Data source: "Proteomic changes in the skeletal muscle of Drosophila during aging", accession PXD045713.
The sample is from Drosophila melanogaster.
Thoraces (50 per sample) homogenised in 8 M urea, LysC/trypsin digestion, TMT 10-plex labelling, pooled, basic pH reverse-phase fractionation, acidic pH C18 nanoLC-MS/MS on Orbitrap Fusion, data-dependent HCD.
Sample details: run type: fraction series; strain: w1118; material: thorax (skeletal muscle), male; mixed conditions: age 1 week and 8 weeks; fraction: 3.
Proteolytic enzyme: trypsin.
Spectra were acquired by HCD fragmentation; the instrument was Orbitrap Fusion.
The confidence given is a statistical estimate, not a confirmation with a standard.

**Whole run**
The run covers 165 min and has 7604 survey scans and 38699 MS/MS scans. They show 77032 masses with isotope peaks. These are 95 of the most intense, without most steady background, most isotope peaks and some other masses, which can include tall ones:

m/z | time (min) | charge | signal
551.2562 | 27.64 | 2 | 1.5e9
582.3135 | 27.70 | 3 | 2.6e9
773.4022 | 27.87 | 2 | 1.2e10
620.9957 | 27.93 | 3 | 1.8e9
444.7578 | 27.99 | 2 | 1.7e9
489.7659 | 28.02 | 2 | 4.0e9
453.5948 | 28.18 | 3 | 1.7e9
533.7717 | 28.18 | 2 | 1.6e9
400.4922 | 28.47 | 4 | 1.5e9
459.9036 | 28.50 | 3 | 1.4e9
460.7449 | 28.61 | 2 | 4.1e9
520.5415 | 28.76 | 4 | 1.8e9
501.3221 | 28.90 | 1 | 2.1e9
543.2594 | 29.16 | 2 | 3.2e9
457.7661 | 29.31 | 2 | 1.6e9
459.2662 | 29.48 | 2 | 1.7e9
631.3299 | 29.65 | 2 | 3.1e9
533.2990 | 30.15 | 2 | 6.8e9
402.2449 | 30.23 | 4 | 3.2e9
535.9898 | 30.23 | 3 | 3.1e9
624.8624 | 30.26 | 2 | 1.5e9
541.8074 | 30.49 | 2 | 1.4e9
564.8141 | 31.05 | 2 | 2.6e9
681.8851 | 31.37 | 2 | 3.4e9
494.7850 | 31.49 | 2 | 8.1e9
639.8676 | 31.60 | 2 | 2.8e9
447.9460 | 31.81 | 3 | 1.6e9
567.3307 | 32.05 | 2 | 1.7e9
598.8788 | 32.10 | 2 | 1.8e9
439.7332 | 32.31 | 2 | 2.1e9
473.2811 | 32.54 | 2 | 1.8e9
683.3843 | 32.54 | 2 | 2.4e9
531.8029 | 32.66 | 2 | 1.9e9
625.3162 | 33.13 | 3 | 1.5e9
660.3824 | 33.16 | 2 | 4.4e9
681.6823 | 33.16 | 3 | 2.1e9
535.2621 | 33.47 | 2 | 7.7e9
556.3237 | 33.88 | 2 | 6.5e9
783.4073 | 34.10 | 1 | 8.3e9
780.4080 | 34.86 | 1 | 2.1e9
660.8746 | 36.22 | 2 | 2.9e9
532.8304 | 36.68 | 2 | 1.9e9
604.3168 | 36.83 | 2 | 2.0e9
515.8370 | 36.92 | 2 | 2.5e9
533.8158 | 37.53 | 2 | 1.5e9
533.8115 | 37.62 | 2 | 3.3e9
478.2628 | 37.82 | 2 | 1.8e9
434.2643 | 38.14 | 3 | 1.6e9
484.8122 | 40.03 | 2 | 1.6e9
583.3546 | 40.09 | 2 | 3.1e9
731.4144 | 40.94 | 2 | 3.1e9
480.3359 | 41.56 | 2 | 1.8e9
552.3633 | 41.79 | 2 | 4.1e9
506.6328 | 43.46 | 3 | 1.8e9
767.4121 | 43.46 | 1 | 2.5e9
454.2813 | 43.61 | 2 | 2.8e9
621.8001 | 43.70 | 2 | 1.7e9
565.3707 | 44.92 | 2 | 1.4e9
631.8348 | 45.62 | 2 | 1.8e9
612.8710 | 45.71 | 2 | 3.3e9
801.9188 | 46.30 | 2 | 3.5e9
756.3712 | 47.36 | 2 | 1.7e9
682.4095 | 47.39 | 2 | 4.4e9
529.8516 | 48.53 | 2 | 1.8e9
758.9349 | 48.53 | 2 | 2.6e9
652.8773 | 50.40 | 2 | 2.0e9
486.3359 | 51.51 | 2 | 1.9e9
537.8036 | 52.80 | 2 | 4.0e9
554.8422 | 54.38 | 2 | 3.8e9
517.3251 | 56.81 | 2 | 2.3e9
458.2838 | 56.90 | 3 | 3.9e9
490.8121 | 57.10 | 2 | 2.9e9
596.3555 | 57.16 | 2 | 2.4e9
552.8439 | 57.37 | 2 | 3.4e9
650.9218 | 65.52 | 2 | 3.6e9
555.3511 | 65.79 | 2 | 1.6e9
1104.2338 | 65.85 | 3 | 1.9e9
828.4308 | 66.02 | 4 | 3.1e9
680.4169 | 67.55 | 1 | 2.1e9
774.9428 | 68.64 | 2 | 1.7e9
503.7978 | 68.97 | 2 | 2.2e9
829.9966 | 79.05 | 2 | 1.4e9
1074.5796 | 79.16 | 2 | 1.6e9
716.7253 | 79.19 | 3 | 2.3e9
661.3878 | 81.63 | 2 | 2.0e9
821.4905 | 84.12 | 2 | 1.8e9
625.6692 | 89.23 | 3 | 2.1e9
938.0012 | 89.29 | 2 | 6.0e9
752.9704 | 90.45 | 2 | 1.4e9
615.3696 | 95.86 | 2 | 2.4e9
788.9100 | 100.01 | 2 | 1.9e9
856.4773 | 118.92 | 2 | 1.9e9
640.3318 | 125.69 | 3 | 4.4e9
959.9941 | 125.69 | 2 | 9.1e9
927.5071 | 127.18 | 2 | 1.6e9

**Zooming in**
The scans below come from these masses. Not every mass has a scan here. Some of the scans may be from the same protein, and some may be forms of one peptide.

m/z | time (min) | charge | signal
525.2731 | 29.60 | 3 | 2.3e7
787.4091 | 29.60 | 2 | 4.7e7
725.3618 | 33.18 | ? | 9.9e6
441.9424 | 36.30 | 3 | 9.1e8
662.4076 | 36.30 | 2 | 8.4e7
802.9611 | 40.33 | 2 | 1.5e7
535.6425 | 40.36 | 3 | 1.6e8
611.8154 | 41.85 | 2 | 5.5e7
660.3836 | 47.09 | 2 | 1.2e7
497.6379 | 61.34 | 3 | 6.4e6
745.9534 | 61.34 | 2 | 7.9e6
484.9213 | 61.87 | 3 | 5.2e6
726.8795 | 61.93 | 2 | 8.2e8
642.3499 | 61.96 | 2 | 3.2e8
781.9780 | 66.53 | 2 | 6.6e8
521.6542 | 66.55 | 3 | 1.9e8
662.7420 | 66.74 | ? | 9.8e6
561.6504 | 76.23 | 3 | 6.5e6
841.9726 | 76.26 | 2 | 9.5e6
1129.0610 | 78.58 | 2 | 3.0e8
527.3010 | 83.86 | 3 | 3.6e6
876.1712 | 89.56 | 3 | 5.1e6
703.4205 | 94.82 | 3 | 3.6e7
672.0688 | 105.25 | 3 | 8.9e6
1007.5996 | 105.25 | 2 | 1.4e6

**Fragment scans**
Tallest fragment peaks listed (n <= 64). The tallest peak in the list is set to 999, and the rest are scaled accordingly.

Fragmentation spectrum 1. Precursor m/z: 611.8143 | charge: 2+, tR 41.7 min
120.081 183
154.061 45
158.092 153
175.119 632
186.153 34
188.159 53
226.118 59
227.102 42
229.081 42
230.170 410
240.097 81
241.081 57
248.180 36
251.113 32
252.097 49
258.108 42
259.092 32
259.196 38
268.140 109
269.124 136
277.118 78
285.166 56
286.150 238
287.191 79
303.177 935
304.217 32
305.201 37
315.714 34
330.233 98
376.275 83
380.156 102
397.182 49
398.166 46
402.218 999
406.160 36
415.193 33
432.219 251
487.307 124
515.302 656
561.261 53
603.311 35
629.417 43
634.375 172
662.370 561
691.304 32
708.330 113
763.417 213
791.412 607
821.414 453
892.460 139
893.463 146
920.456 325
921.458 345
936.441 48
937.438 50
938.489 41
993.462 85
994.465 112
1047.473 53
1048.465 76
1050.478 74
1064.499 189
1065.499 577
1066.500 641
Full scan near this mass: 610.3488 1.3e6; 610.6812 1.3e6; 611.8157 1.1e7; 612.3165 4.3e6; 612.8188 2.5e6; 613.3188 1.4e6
Likeliest peptide: (+229.16)-GDIFEEQR, confident
Protein: CAP, isoform AC (CAP, A0A6M3QH40)
Fragment ions: 175.119 = y1; 303.177 = y2; 432.219 = y3; 561.261 = y4; 708.330 = y5; 821.414 = y6; 936.441 = y7; 287.191 = b1; 402.218 = b2; 515.302 = b3; 662.370 = b4; 791.412 = b5; 920.456 = b6; 158.092 = y1-NH3; 285.166 = y2-H2O; 286.150 = y2-NH3; 415.193 = y3-NH3; 691.304 = y5-NH3; 259.196 = a1; 487.307 = a3; 634.375 = a4; 763.417 = a5; 892.460 = a6; 240.097 = EQ-H2O internal; 241.081 = EE-H2O internal; 258.108 = EQ internal; 259.092 = EE internal; 277.118 = FE internal; 406.160 = FEE internal; 120.081 = imm. F; 230.170 = cleaved tag; 893.463 = a6 M+1; 921.458 = b6 M+1; 937.438 = y7 M+1

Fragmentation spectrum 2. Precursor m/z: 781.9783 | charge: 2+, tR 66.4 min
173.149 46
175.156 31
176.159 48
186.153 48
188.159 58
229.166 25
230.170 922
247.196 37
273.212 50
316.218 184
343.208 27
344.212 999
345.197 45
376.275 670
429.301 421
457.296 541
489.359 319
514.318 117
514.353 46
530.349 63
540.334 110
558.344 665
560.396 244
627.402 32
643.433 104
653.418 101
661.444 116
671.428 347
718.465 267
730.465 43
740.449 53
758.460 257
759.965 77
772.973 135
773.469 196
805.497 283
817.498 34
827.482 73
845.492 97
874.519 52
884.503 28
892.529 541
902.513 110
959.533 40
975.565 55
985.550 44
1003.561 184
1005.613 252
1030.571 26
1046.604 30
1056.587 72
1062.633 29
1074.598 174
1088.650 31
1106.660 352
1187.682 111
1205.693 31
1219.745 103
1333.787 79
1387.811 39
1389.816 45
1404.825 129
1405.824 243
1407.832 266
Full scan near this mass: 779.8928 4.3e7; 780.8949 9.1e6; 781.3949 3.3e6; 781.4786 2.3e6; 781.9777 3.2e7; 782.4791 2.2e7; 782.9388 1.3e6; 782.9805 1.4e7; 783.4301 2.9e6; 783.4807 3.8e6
Likeliest peptide: (+229.16)-NITLSSGTALK(+229.16), confident
Protein: Bent, isoform F (bt, D1YSG0)
Fragment ions: 376.275 = y1; 489.359 = y2; 560.396 = y3; 661.444 = y4; 718.465 = y5; 805.497 = y6; 892.529 = y7; 1005.613 = y8; 1106.660 = y9; 1219.745 = y10; 344.212 = b1; 457.296 = b2; 558.344 = b3; 671.428 = b4; 758.460 = b5; 845.492 = b6; 902.513 = b7; 1003.561 = b8; 1074.598 = b9; 1187.682 = b10; 643.433 = y4-H2O; 874.519 = y7-H2O; 1088.650 = y9-H2O; 540.334 = b3-H2O; 653.418 = b4-H2O; 740.449 = b5-H2O; 827.482 = b6-H2O; 884.503 = b7-H2O; 985.550 = b8-H2O; 1056.587 = b9-H2O; 316.218 = a1; 429.301 = a2; 530.349 = a3; 730.465 = a5; 817.498 = a6; 975.565 = a8; 1046.604 = a9; 772.973 = precursor-H2O++; 773.469 = precursor-NH3++; 230.170 = cleaved tag

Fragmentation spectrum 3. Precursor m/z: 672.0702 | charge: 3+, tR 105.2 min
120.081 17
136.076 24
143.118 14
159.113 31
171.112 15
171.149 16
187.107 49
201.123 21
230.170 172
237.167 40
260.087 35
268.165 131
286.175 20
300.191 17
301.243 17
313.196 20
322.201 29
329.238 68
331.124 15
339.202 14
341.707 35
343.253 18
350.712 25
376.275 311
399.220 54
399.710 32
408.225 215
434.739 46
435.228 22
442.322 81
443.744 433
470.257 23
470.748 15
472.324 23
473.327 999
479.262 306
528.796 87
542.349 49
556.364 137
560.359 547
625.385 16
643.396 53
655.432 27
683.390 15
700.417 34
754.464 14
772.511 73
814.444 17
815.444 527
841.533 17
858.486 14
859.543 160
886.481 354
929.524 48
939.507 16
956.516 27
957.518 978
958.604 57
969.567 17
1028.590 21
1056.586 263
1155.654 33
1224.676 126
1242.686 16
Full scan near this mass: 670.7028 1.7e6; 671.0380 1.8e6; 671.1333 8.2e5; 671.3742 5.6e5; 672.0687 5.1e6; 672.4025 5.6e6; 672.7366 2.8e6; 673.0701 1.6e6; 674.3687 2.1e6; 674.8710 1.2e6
Likeliest peptide: (+229.16)-VLNSGDAAVVSVLSPK(+229.16), confident
Protein: Piezo-type mechanosensitive ion channel component (Piezo, M9MSG8)
Fragment ions: 376.275 = y1; 473.327 = y2; 237.167 = y2++; 560.359 = y3; 772.511 = y5; 859.543 = y6; 958.604 = y7; 329.238 = b1; 442.322 = b2; 556.364 = b3; 643.396 = b4; 700.417 = b5; 815.444 = b6; 886.481 = b7; 957.518 = b8; 1056.586 = b9; 1155.654 = b10; 1242.686 = b11; 542.349 = y3-H2O; 655.432 = y4-H2O; 841.533 = y6-H2O; 625.385 = b4-H2O; 683.390 = b5-NH3; 939.507 = b8-H2O; 1224.676 = b11-H2O; 301.243 = a1; 858.486 = a7; 929.524 = a8; 1028.590 = a9; 143.118 = AV-CO internal; 159.113 = VS-CO internal; 171.112 = AV internal; 187.107 = VS internal; 201.123 = LS internal; 260.087 = SGD internal; 268.165 = VVS-H2O internal; 286.175 = VVS internal; 300.191 = SVL internal; 331.124 = SGDA internal; 230.170 = cleaved tag

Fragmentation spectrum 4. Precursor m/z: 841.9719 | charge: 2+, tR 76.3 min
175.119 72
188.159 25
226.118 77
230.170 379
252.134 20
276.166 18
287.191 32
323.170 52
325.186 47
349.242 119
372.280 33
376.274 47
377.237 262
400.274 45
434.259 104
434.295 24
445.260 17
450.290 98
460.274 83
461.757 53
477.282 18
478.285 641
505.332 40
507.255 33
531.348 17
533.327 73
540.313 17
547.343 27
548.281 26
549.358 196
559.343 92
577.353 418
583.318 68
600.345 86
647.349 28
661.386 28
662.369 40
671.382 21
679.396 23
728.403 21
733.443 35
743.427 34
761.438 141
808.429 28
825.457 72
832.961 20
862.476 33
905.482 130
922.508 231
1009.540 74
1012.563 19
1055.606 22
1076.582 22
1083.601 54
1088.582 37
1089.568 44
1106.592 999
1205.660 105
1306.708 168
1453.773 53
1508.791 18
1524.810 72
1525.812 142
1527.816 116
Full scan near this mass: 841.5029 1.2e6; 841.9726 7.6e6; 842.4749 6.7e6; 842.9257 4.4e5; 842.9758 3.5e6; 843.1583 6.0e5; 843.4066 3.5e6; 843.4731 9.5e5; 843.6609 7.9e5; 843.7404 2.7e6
Likeliest peptide: (+229.16)-FTVPSPPGAPQVTR, confident
Protein: Bent, isoform F (bt, D1YSG0)
Fragment ions: 175.119 = y1; 276.166 = y2; 600.345 = y5; 671.382 = y6; 728.403 = y7; 825.457 = y8; 922.508 = y9; 461.757 = y9++; 1009.540 = y10; 1106.592 = y11; 1205.660 = y12; 1306.708 = y13; 377.237 = b1; 478.285 = b2; 577.353 = b3; 761.438 = b5; 1012.563 = b8; 1083.601 = b9; 583.318 = y5-NH3; 808.429 = y8-NH3; 905.482 = y9-NH3; 1088.582 = y11-H2O; 1089.568 = y11-NH3; 460.274 = b2-H2O; 559.343 = b3-H2O; 743.427 = b5-H2O; 349.242 = a1; 450.290 = a2; 549.358 = a3; 733.443 = a5; 1055.606 = a9; 832.961 = precursor-H2O++; 226.118 = PQ internal; 252.134 = PPG internal; 323.170 = PPGA internal; 325.186 = PQV internal; 507.255 = PSPPGA internal; 548.281 = PPGAPQ internal; 230.170 = cleaved tag

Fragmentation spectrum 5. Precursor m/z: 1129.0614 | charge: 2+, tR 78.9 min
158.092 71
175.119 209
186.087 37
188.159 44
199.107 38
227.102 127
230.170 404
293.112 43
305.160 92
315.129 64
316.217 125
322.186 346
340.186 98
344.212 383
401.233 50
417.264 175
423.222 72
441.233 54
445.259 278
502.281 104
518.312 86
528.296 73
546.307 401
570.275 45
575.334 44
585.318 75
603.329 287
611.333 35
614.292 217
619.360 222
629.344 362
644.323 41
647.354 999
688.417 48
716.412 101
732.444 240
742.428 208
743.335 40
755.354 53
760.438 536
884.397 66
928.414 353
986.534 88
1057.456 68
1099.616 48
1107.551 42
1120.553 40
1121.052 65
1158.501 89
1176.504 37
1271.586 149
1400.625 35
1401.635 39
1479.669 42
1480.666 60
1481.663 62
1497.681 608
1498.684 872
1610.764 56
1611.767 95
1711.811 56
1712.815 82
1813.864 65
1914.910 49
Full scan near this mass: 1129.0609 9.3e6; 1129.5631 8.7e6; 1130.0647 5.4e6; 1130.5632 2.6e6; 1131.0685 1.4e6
Likeliest peptide: (+229.16)-NTTTIPELTEGQEYEFR, confident
Protein: Bent, isoform F (bt, D1YSG0)
Fragment ions: 175.119 = y1; 322.186 = y2; 614.292 = y4; 743.335 = y5; 928.414 = y7; 1057.456 = y8; 1158.501 = y9; 1271.586 = y10; 1400.625 = y11; 1497.681 = y12; 1610.764 = y13; 1711.811 = y14; 344.212 = b1; 445.259 = b2; 546.307 = b3; 647.354 = b4; 760.438 = b5; 986.534 = b7; 1099.616 = b8; 158.092 = y1-NH3; 305.160 = y2-NH3; 1479.669 = y12-H2O; 1480.666 = y12-NH3; 528.296 = b3-H2O; 629.344 = b4-H2O; 742.428 = b5-H2O; 316.217 = a1; 417.264 = a2; 518.312 = a3; 619.360 = a4; 732.444 = a5; 1120.553 = precursor-NH3++; 186.087 = GQ internal; 199.107 = PE-CO internal; 227.102 = PE internal; 293.112 = EY internal; 315.129 = EGQ internal; 340.186 = IPE internal; 441.233 = TIPE internal; 570.275 = PELTE internal; 230.170 = cleaved tag; 1121.052 = precursor-NH3++ M+1; 1401.635 = y11 M+1; 1481.663 = y12-NH3 M+1; 1498.684 = y12 M+1; 1611.767 = y13 M+1; 1712.815 = y14 M+1

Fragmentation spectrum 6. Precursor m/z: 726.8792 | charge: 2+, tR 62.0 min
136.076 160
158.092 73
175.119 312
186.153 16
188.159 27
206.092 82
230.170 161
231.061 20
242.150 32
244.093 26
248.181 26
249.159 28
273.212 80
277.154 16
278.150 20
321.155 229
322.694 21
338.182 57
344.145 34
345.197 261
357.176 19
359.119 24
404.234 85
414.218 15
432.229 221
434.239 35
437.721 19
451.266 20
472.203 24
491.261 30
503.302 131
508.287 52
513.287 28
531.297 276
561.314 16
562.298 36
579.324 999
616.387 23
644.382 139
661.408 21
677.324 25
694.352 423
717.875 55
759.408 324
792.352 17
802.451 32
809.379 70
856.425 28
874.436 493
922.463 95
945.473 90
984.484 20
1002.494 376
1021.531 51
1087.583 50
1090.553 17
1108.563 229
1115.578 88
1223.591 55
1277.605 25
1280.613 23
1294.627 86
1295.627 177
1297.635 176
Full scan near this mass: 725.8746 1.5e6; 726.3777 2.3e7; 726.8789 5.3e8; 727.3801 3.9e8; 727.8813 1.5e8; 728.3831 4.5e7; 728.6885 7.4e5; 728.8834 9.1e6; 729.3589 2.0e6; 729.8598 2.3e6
Likeliest peptide: (+229.16)-DSVLDDAGLYR, confident
Protein: Bent, isoform F (bt, D1YSG0)
Fragment ions: 175.119 = y1; 338.182 = y2; 451.266 = y3; 508.287 = y4; 579.324 = y5; 694.352 = y6; 809.379 = y7; 922.463 = y8; 1021.531 = y9; 1108.563 = y10; 345.197 = b1; 432.229 = b2; 531.297 = b3; 644.382 = b4; 759.408 = b5; 874.436 = b6; 945.473 = b7; 1002.494 = b8; 1115.578 = b9; 158.092 = y1-NH3; 321.155 = y2-NH3; 434.239 = y3-NH3; 491.261 = y4-NH3; 562.298 = y5-NH3; 677.324 = y6-NH3; 792.352 = y7-NH3; 1090.553 = y10-H2O; 414.218 = b2-H2O; 513.287 = b3-H2O; 856.425 = b6-H2O; 984.484 = b8-H2O; 404.234 = a2; 503.302 = a3; 616.387 = a4; 1087.583 = a9; 717.875 = precursor-H2O++; 231.061 = DD internal; 242.150 = AGL internal; 244.093 = DAG internal; 249.159 = LY-CO internal; 277.154 = LY internal; 344.145 = LDD internal; 357.176 = DAGL internal; 359.119 = DDAG internal; 136.076 = imm. Y; 230.170 = cleaved tag

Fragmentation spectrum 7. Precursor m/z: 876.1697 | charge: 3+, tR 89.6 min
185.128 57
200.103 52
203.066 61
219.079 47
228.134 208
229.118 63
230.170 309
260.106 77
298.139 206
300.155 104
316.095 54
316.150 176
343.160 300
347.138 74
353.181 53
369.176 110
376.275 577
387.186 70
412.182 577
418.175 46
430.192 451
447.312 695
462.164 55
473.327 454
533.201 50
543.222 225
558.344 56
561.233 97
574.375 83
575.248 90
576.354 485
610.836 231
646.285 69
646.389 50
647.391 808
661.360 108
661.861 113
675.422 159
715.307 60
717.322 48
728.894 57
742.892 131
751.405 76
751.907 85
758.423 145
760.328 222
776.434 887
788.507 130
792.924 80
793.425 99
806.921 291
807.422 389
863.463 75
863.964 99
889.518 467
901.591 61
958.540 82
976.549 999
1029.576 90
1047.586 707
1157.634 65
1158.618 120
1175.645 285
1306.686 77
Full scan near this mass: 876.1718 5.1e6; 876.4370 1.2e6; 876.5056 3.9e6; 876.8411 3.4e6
Likeliest peptide: (+229.16)-FK(+229.16)QENDTYQLIITTPK(+229.16), confident
Protein: Bent, isoform F (bt, D1YSG0)
Fragment ions: 376.275 = y1; 473.327 = y2; 574.375 = y3; 675.422 = y4; 788.507 = y5; 901.591 = y6; 610.836 = b6++; 661.360 = b7++; 742.892 = b8++; 806.921 = b9++; 863.463 = b10++; 976.549 = b12++; 300.155 = TTP internal; 230.170 = cleaved tag; 661.861 = b7++ M+1; 807.422 = b9++ M+1; 863.964 = b10++ M+1

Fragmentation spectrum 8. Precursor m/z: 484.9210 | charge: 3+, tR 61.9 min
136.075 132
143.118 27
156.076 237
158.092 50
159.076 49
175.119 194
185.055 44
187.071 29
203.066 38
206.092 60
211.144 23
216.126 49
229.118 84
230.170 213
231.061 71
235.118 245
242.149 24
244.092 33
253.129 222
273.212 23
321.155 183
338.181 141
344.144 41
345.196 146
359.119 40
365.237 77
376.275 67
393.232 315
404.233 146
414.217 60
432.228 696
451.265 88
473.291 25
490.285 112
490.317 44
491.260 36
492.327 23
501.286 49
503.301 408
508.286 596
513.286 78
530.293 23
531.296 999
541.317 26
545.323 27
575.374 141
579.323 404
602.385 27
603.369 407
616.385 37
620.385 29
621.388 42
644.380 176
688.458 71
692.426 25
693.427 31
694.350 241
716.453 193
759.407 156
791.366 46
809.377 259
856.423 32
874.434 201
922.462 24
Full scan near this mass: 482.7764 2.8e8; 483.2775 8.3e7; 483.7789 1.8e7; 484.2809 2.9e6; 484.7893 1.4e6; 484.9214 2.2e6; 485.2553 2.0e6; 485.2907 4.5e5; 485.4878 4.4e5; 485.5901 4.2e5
Same neutral mass as scan 6, at another charge and at about the same time. Shared peaks include that scan's y1, y2, y3, y4, y5, y6, y7 and y8.
Likeliest peptide: (+229.16)-DSVLDDAGLYR, confident
Protein: Bent, isoform F (bt, D1YSG0)
Fragment ions: 175.119 = y1; 338.181 = y2; 451.265 = y3; 508.286 = y4; 579.323 = y5; 694.350 = y6; 809.377 = y7; 922.462 = y8; 345.196 = b1; 432.228 = b2; 531.296 = b3; 644.380 = b4; 759.407 = b5; 874.434 = b6; 158.092 = y1-NH3; 321.155 = y2-NH3; 491.260 = y4-NH3; 791.366 = y7-H2O; 414.217 = b2-H2O; 513.286 = b3-H2O; 856.423 = b6-H2O; 404.233 = a2; 503.301 = a3; 616.385 = a4; 159.076 = DA-CO internal; 187.071 = DA internal; 203.066 = DD-CO internal; 229.118 = LD internal; 231.061 = DD internal; 242.149 = AGL internal; 244.092 = DAG internal; 344.144 = LDD internal; 359.119 = DDAG internal; 136.075 = imm. Y; 230.170 = cleaved tag

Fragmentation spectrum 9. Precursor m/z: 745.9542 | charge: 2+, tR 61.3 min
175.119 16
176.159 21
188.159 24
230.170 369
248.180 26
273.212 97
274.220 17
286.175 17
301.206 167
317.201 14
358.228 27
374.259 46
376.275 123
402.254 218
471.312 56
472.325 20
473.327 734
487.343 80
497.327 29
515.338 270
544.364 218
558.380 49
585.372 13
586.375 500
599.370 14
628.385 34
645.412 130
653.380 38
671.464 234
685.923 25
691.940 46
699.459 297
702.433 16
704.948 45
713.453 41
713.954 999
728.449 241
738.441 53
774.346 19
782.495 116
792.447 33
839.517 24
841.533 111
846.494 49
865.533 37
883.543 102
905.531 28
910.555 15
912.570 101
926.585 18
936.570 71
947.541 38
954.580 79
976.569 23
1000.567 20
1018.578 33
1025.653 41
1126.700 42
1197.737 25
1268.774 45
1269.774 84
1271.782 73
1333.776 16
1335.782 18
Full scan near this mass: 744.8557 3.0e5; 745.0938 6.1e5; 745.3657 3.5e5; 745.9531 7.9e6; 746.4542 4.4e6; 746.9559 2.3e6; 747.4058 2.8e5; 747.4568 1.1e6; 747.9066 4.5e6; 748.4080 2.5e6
Likeliest peptide: (+229.16)-ATLAIM(+15.99)TAPK(+229.16), confident
Protein: Bent, isoform F (bt, D1YSG0)
Fragment ions: 376.275 = y1; 473.327 = y2; 544.364 = y3; 645.412 = y4; 792.447 = y5; 905.531 = y6; 976.569 = y7; 301.206 = b1; 402.254 = b2; 515.338 = b3; 586.375 = b4; 699.459 = b5; 846.494 = b6; 947.541 = b7; 1018.578 = b8; 628.385 = y4-NH3; 728.449 = y5-CH4SO; 841.533 = y6-CH4SO; 912.570 = y7-CH4SO; 1025.653 = y8-CH4SO; 1126.700 = y9-CH4SO; 497.327 = b3-H2O; 782.495 = b6-CH4SO; 883.543 = b7-CH4SO; 954.580 = b8-CH4SO; 1000.567 = b8-H2O; 273.212 = a1; 374.259 = a2; 487.343 = a3; 558.380 = a4; 671.464 = a5; 713.954 = precursor-CH4SO++; 286.175 = TLA internal; 230.170 = cleaved tag

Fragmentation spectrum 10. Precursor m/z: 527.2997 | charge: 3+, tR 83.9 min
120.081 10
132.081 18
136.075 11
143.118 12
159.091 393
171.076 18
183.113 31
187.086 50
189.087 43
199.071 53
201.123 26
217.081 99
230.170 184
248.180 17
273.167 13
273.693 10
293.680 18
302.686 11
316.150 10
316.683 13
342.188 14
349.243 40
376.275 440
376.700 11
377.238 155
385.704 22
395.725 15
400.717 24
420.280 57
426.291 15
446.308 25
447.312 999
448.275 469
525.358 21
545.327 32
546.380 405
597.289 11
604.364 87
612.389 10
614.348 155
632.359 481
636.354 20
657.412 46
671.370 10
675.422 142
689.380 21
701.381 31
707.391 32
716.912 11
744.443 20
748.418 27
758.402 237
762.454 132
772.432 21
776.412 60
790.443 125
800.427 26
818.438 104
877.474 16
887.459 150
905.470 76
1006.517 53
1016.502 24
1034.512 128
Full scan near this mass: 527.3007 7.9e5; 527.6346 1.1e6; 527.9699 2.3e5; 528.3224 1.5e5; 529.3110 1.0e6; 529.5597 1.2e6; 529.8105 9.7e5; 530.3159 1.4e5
Likeliest peptide: (+229.16)-FAPSWSEVAK(+229.16), confident
Protein: Bent, isoform F (bt, D1YSG0)
Fragment ions: 376.275 = y1; 447.312 = y2; 546.380 = y3; 273.693 = y3++; 675.422 = y4; 762.454 = y5; 377.238 = b1; 448.275 = b2; 545.327 = b3; 632.359 = b4; 818.438 = b5; 905.470 = b6; 1034.512 = b7; 657.412 = y4-H2O; 744.443 = y5-H2O; 614.348 = b4-H2O; 800.427 = b5-H2O; 887.459 = b6-H2O; 1016.502 = b7-H2O; 349.243 = a1; 420.280 = a2; 604.364 = a4; 877.474 = a6; 1006.517 = a7; 790.443 = precursor++; 189.087 = SE-CO internal; 199.071 = SE-H2O internal; 217.081 = SE internal; 316.150 = SEV internal; 120.081 = imm. F; 159.091 = imm. W; 230.170 = cleaved tag

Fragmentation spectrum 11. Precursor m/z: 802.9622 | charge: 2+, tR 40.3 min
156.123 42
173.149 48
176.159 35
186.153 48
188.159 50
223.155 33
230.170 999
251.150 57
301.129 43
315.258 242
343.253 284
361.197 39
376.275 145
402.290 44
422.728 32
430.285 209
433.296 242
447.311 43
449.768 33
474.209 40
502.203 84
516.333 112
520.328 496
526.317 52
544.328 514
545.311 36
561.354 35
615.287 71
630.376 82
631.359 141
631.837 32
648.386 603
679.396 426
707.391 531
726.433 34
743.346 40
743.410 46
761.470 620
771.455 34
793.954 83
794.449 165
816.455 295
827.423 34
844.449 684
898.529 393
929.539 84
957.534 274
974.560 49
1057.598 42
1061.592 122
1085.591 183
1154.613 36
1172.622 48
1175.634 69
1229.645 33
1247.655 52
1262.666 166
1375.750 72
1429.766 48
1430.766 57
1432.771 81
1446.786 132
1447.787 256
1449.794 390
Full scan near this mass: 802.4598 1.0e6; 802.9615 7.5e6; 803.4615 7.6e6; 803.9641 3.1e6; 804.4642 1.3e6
Likeliest peptide: (+229.16)-LSNYHLQSGK(+229.16), confident
Protein: Bent, isoform F (bt, D1YSG0)
Fragment ions: 376.275 = y1; 433.296 = y2; 520.328 = y3; 648.386 = y4; 761.470 = y5; 898.529 = y6; 449.768 = y6++; 1061.592 = y7; 1175.634 = y8; 1262.666 = y9; 631.837 = y9++; 343.253 = b1; 430.285 = b2; 544.328 = b3; 707.391 = b4; 844.449 = b5; 422.728 = b5++; 957.534 = b6; 1085.591 = b7; 1172.622 = b8; 1229.645 = b9; 630.376 = y4-H2O; 631.359 = y4-NH3; 526.317 = b3-H2O; 827.423 = b5-NH3; 1154.613 = b8-H2O; 315.258 = a1; 402.290 = a2; 516.333 = a3; 679.396 = a4; 816.455 = a5; 929.539 = a6; 1057.598 = a7; 793.954 = precursor-H2O++; 794.449 = precursor-NH3++; 223.155 = HL-CO internal; 251.150 = HL internal; 301.129 = YH internal; 502.203 = SNYH internal; 230.170 = cleaved tag

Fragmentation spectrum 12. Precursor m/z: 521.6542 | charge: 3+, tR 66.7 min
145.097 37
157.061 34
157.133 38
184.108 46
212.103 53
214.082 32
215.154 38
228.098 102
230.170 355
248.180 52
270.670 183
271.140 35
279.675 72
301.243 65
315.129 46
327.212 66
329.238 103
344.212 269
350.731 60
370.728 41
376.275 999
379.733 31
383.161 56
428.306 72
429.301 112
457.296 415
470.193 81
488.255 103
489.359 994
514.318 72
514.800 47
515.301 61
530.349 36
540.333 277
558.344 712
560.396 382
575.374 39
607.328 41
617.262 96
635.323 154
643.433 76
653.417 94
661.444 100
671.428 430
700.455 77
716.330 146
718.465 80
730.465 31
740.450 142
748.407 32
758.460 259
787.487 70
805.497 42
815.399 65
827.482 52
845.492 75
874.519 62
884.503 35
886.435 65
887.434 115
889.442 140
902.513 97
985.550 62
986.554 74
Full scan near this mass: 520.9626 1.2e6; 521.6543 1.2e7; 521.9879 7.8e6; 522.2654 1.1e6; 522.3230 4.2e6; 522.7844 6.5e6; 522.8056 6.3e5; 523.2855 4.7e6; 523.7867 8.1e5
The same neutral mass as scan 2, at another charge and at about the same time. Shared peaks include scan 2's b6, b7, y1, y2, y3, y4, y5 and y6.
Likeliest peptide: (+229.16)-NITLSSGTALK(+229.16), confident
Protein: Bent, isoform F (bt, D1YSG0)
Fragment ions: 376.275 = y1; 489.359 = y2; 560.396 = y3; 661.444 = y4; 718.465 = y5; 805.497 = y6; 344.212 = b1; 457.296 = b2; 558.344 = b3; 671.428 = b4; 758.460 = b5; 845.492 = b6; 902.513 = b7; 643.433 = y4-H2O; 700.455 = y5-H2O; 350.731 = y5-H2O++; 787.487 = y6-H2O; 874.519 = y7-H2O; 540.333 = b3-H2O; 653.417 = b4-H2O; 740.450 = b5-H2O; 827.482 = b6-H2O; 884.503 = b7-H2O; 985.550 = b8-H2O; 429.301 = a2; 530.349 = a3; 730.465 = a5; 230.170 = cleaved tag; 986.554 = b8-H2O M+1

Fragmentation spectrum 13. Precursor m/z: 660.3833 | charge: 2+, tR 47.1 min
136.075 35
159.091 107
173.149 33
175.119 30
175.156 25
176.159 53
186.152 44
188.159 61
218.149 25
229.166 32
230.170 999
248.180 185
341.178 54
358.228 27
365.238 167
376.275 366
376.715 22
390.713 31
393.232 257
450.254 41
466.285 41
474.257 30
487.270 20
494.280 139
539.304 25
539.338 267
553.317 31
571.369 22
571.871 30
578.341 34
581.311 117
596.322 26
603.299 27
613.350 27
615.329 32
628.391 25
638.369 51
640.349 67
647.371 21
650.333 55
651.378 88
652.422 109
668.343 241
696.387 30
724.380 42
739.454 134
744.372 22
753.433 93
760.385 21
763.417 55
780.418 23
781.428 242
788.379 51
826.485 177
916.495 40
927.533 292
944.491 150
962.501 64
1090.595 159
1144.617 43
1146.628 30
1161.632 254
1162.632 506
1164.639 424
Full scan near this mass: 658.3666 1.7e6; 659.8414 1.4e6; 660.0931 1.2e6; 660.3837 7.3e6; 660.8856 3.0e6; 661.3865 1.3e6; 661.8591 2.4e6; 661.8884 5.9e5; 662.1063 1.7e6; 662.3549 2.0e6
Likeliest peptide: (+229.16)-YTSSLYK(+229.16), confident
Protein: Piezo-type mechanosensitive ion channel component (Piezo, M9MSG8)
Fragment ions: 376.275 = y1; 539.338 = y2; 652.422 = y3; 739.454 = y4; 826.485 = y5; 927.533 = y6; 393.232 = b1; 494.280 = b2; 581.311 = b3; 668.343 = b4; 781.428 = b5; 944.491 = b6; 650.333 = b4-H2O; 763.417 = b5-H2O; 365.238 = a1; 466.285 = a2; 553.317 = a3; 640.349 = a4; 753.433 = a5; 916.495 = a6; 651.378 = precursor-H2O++; 136.075 = imm. Y; 230.170 = cleaved tag

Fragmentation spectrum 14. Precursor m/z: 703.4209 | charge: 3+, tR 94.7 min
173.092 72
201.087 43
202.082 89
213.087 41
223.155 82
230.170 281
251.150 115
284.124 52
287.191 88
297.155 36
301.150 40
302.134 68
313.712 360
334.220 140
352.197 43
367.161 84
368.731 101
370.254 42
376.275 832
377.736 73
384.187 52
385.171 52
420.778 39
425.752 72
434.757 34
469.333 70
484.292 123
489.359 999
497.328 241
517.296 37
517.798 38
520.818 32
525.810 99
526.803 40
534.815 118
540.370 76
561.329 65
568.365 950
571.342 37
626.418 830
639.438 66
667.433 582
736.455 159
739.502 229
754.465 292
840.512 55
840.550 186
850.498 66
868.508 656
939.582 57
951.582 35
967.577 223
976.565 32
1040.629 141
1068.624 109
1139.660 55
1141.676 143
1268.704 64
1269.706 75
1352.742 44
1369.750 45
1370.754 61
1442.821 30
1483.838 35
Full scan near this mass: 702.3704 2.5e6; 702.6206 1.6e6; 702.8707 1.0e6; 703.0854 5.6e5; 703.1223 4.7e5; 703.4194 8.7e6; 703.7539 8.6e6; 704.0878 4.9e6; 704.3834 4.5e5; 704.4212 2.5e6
Likeliest peptide: (+229.16)-GPLAVSNVTAETLHLK(+229.16), confident
Protein: Bent, isoform F (bt, D1YSG0)
Fragment ions: 376.275 = y1; 489.359 = y2; 626.418 = y3; 313.712 = y3++; 739.502 = y4; 370.254 = y4++; 840.550 = y5; 420.778 = y5++; 1040.629 = y7; 520.818 = y7++; 1141.676 = y8; 571.342 = y8++; 287.191 = b1; 497.328 = b3; 568.365 = b4; 667.433 = b5; 754.465 = b6; 868.508 = b7; 967.577 = b8; 1068.624 = b9; 1139.660 = b10; 1268.704 = b11; 1369.750 = b12; 951.582 = y6-H2O; 736.455 = b6-H2O; 850.498 = b7-H2O; 469.333 = a3; 540.370 = a4; 639.438 = a5; 840.512 = a7; 939.582 = a8; 173.092 = TA internal; 201.087 = AE internal; 202.082 = SN internal; 223.155 = LH-CO internal; 251.150 = LH internal; 284.124 = TAE-H2O internal; 301.150 = VSN internal; 302.134 = TAE internal; 352.197 = TLH internal; 230.170 = cleaved tag; 1269.706 = b11 M+1; 1370.754 = b12 M+1

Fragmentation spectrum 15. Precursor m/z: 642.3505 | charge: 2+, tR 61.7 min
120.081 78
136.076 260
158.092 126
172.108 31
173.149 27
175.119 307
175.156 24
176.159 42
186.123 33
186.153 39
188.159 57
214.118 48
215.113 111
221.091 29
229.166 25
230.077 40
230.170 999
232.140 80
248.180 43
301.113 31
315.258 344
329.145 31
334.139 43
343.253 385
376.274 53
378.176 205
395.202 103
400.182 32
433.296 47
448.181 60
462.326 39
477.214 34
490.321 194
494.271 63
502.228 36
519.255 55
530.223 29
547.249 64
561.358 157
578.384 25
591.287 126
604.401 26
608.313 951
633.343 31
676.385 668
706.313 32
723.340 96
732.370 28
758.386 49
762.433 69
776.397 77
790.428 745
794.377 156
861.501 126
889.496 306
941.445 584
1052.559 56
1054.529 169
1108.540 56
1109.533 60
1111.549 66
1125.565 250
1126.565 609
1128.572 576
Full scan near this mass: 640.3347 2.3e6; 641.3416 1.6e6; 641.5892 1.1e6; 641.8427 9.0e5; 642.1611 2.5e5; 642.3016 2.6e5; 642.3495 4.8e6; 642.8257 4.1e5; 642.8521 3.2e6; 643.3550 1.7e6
Likeliest peptide: (+229.16)-IFADNVYGR, confident
Protein: Bent, isoform F (bt, D1YSG0)
Fragment ions: 175.119 = y1; 232.140 = y2; 395.202 = y3; 494.271 = y4; 608.313 = y5; 723.340 = y6; 794.377 = y7; 941.445 = y8; 343.253 = b1; 490.321 = b2; 561.358 = b3; 676.385 = b4; 790.428 = b5; 889.496 = b6; 1052.559 = b7; 158.092 = y1-NH3; 215.113 = y2-NH3; 378.176 = y3-NH3; 591.287 = y5-NH3; 706.313 = y6-NH3; 315.258 = a1; 462.326 = a2; 762.433 = a5; 861.501 = a6; 633.343 = precursor-H2O++; 186.123 = NV-CO internal; 214.118 = NV internal; 221.091 = YG internal; 230.077 = DN internal; 301.113 = ADN internal; 329.145 = DNV internal; 334.139 = FAD internal; 400.182 = ADNV internal; 448.181 = FADN internal; 120.081 = imm. F; 136.076 = imm. Y; 230.170 = cleaved tag

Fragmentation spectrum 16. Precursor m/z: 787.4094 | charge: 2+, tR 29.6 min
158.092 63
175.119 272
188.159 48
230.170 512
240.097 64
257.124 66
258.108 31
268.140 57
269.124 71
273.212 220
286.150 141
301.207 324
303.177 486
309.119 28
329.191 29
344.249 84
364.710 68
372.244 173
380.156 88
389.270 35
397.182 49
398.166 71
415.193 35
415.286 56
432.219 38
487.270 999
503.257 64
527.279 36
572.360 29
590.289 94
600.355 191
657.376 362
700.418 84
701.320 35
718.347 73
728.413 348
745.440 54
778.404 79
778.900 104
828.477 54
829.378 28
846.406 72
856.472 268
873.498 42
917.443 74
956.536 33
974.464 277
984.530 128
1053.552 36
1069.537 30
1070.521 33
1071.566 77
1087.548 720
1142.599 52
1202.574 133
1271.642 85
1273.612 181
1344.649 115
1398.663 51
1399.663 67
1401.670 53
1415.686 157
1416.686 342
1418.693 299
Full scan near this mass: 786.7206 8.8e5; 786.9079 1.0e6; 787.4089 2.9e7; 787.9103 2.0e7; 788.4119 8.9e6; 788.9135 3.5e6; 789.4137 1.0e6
Likeliest peptide: (+229.16)-AADLGAQQSAEQR, confident
Protein: CAP, isoform AC (CAP, A0A6M3QH40)
Fragment ions: 175.119 = y1; 303.177 = y2; 432.219 = y3; 503.257 = y4; 590.289 = y5; 718.347 = y6; 846.406 = y7; 917.443 = y8; 974.464 = y9; 1087.548 = y10; 1202.574 = y11; 1273.612 = y12; 301.207 = b1; 372.244 = b2; 487.270 = b3; 600.355 = b4; 657.376 = b5; 728.413 = b6; 856.472 = b7; 984.530 = b8; 1071.566 = b9; 1142.599 = b10; 1271.642 = b11; 158.092 = y1-NH3; 286.150 = y2-NH3; 415.193 = y3-NH3; 701.320 = y6-NH3; 829.378 = y7-NH3; 1069.537 = y10-H2O; 1070.521 = y10-NH3; 1053.552 = b9-H2O; 273.212 = a1; 344.249 = a2; 572.360 = a4; 700.418 = a6; 828.477 = a7; 956.536 = a8; 778.404 = precursor-H2O++; 778.900 = precursor-NH3++; 240.097 = EQ-H2O internal; 257.124 = QQ internal; 258.108 = EQ internal; 230.170 = cleaved tag

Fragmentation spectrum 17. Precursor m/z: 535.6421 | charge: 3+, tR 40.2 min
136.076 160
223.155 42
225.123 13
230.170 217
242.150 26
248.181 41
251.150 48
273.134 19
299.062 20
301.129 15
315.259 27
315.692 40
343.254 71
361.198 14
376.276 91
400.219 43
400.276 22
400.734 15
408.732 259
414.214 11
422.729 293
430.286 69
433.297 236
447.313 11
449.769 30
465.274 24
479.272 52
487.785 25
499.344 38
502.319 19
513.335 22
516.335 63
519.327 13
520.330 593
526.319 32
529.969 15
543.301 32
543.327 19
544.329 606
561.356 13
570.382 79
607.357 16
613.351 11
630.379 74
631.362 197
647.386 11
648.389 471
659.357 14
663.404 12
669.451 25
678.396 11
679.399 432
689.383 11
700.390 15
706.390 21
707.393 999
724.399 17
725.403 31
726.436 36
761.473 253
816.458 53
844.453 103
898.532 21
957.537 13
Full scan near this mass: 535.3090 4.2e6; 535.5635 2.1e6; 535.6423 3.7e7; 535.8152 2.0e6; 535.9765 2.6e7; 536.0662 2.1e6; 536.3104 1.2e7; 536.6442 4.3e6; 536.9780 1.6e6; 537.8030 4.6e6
The same neutral mass as scan 11, at another charge and at about the same time. Shared peaks include scan 11's b6, y1, y2, y3, y4, y5, y6 and y6++.
Likeliest peptide: (+229.16)-LSNYHLQSGK(+229.16), confident
Protein: Bent, isoform F (bt, D1YSG0)
Fragment ions: 376.276 = y1; 433.297 = y2; 520.330 = y3; 648.389 = y4; 761.473 = y5; 898.532 = y6; 449.769 = y6++; 343.254 = b1; 430.286 = b2; 544.329 = b3; 707.393 = b4; 844.453 = b5; 422.729 = b5++; 957.537 = b6; 479.272 = b6++; 543.301 = b7++; 502.319 = y3-H2O; 630.379 = y4-H2O; 631.362 = y4-NH3; 315.692 = y4-H2O++; 526.319 = b3-H2O; 689.383 = b4-H2O; 414.214 = b5-NH3++; 315.259 = a1; 516.335 = a3; 679.399 = a4; 816.458 = a5; 529.969 = precursor-NH3+++; 223.155 = HL-CO internal; 242.150 = LQ internal; 251.150 = HL internal; 273.134 = YH-CO internal; 301.129 = YH internal; 136.076 = imm. Y; 230.170 = cleaved tag

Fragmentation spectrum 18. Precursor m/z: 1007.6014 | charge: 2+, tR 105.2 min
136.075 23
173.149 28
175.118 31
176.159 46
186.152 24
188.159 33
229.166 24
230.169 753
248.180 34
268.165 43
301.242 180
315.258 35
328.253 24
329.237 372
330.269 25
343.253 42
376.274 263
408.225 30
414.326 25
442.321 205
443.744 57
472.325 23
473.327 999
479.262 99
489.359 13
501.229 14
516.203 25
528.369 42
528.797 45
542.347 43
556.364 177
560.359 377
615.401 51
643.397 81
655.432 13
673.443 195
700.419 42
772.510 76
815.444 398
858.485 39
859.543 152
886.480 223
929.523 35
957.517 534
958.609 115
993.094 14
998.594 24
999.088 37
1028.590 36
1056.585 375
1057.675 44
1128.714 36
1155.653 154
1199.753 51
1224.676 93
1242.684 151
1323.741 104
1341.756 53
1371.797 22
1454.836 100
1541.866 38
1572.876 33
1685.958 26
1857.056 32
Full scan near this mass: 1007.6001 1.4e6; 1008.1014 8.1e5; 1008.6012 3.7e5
The same neutral mass as scan 3, at another charge and at about the same time. The peaks in common include that scan's b10, b11, y1, y2, y3, y5, y6 and y7.
Likeliest peptide: (+229.16)-VLNSGDAAVVSVLSPK(+229.16), confident
Protein: Piezo-type mechanosensitive ion channel component (Piezo, M9MSG8)
Fragment ions: 376.274 = y1; 473.327 = y2; 560.359 = y3; 673.443 = y4; 772.510 = y5; 859.543 = y6; 958.609 = y7; 1057.675 = y8; 1128.714 = y9; 1199.753 = y10; 1371.797 = y12; 1572.876 = y14; 1685.958 = y15; 329.237 = b1; 442.321 = b2; 556.364 = b3; 643.397 = b4; 700.419 = b5; 815.444 = b6; 886.480 = b7; 957.517 = b8; 1056.585 = b9; 1155.653 = b10; 1242.684 = b11; 1341.756 = b12; 1454.836 = b13; 1541.866 = b14; 542.347 = y3-H2O; 655.432 = y4-H2O; 1224.676 = b11-H2O; 1323.741 = b12-H2O; 301.242 = a1; 414.326 = a2; 528.369 = a3; 615.401 = a4; 858.485 = a7; 929.523 = a8; 1028.590 = a9; 998.594 = precursor-H2O++; 999.088 = precursor-NH3++; 230.169 = cleaved tag

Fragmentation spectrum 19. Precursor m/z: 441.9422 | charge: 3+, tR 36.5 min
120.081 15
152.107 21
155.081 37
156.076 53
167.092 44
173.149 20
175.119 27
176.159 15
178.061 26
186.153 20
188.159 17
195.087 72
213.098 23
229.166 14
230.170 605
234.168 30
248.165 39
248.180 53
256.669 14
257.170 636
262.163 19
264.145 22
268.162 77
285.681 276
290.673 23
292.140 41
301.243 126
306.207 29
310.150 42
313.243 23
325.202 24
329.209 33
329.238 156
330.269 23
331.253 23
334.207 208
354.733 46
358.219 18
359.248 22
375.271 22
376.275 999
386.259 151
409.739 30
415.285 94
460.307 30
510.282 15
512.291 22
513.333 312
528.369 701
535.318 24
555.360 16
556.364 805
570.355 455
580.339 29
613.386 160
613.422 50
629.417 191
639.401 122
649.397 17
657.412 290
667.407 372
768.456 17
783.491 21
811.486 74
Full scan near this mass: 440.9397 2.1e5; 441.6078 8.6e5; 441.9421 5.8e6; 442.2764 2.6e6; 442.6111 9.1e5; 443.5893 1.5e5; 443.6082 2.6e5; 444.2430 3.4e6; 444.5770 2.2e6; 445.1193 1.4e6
Likeliest peptide: (+229.16)-VGGLTPGHK(+229.16), confident
Protein: Bent, isoform F (bt, D1YSG0)
Fragment ions: 376.275 = y1; 513.333 = y2; 257.170 = y2++; 570.355 = y3; 285.681 = y3++; 667.407 = y4; 334.207 = y4++; 768.456 = y5; 329.238 = b1; 386.259 = b2; 556.364 = b4; 657.412 = b5; 811.486 = b7; 359.248 = y1-NH3; 649.397 = y4-H2O; 639.401 = b5-H2O; 301.243 = a1; 415.285 = a3; 528.369 = a4; 629.417 = a5; 783.491 = a7; 155.081 = PG internal; 167.092 = GH-CO internal; 195.087 = GH internal; 292.140 = PGH internal; 230.170 = cleaved tag

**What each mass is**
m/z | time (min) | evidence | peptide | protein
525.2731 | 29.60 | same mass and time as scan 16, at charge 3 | (+229.16)-AADLGAQQSAEQR | CAP
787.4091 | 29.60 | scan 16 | (+229.16)-AADLGAQQSAEQR | CAP
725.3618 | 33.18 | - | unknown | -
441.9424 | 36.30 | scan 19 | (+229.16)-VGGLTPGHK(+229.16) | Bent, isoform F (D1YSG0)
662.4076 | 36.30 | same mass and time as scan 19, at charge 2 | (+229.16)-VGGLTPGHK(+229.16) | Bent, isoform F (D1YSG0)
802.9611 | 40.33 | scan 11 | (+229.16)-LSNYHLQSGK(+229.16) | Bent, isoform F (D1YSG0)
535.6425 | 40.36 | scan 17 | (+229.16)-LSNYHLQSGK(+229.16) | Bent, isoform F (D1YSG0)
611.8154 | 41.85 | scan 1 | (+229.16)-GDIFEEQR | CAP
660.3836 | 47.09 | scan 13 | (+229.16)-YTSSLYK(+229.16) | Piezo
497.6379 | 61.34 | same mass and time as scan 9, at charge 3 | (+229.16)-ATLAIM(+15.99)TAPK(+229.16) | Bent, isoform F (D1YSG0)
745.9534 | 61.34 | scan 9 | (+229.16)-ATLAIM(+15.99)TAPK(+229.16) | Bent, isoform F (D1YSG0)
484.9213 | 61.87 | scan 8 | (+229.16)-DSVLDDAGLYR | Bent, isoform F (D1YSG0)
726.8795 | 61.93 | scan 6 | (+229.16)-DSVLDDAGLYR | Bent, isoform F (D1YSG0)
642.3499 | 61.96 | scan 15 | (+229.16)-IFADNVYGR | Bent, isoform F (D1YSG0)
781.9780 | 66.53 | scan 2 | (+229.16)-NITLSSGTALK(+229.16) | Bent, isoform F (D1YSG0)
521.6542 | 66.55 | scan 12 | (+229.16)-NITLSSGTALK(+229.16) | Bent, isoform F (D1YSG0)
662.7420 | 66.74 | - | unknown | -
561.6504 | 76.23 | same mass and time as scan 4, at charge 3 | (+229.16)-FTVPSPPGAPQVTR | Bent, isoform F (D1YSG0)
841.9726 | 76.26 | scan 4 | (+229.16)-FTVPSPPGAPQVTR | Bent, isoform F (D1YSG0)
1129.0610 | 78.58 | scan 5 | (+229.16)-NTTTIPELTEGQEYEFR | Bent, isoform F (D1YSG0)
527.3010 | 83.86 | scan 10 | (+229.16)-FAPSWSEVAK(+229.16) | Bent, isoform F (D1YSG0)
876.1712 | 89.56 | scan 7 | (+229.16)-FK(+229.16)QENDTYQLIITTPK(+229.16) | Bent, isoform F (D1YSG0)
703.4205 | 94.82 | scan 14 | (+229.16)-GPLAVSNVTAETLHLK(+229.16) | Bent, isoform F (D1YSG0)
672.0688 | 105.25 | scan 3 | (+229.16)-VLNSGDAAVVSVLSPK(+229.16) | Piezo
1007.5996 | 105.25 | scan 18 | (+229.16)-VLNSGDAAVVSVLSPK(+229.16) | Piezo

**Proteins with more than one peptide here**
- Scans 1 and 16: 2 peptides of CAP, isoform AC (CAP, A0A6M3QH40). These scans cover residues 1123-1135 and 1178-1185 of its 2568 residues.
- Scans 2, 4, 5, 6, 7, 8, 9, 10, 11, 12, 14, 15, 17 and 19: 11 peptides of Bent, isoform F (bt, D1YSG0). These scans cover residues 1687-1702, 1794-1804, 2543-2552, 3894-3909, 4694-4704, 4721-4730, 5135-5143, 5821-5837, 7148-7161, 7733-7742 and 7909-7917 of its 8933 residues.
- Scans 3, 13 and 18: 2 peptides of Piezo-type mechanosensitive ion channel component (Piezo, M9MSG8). These scans cover residues 1914-1920 and 2354-2369 of its 2551 residues.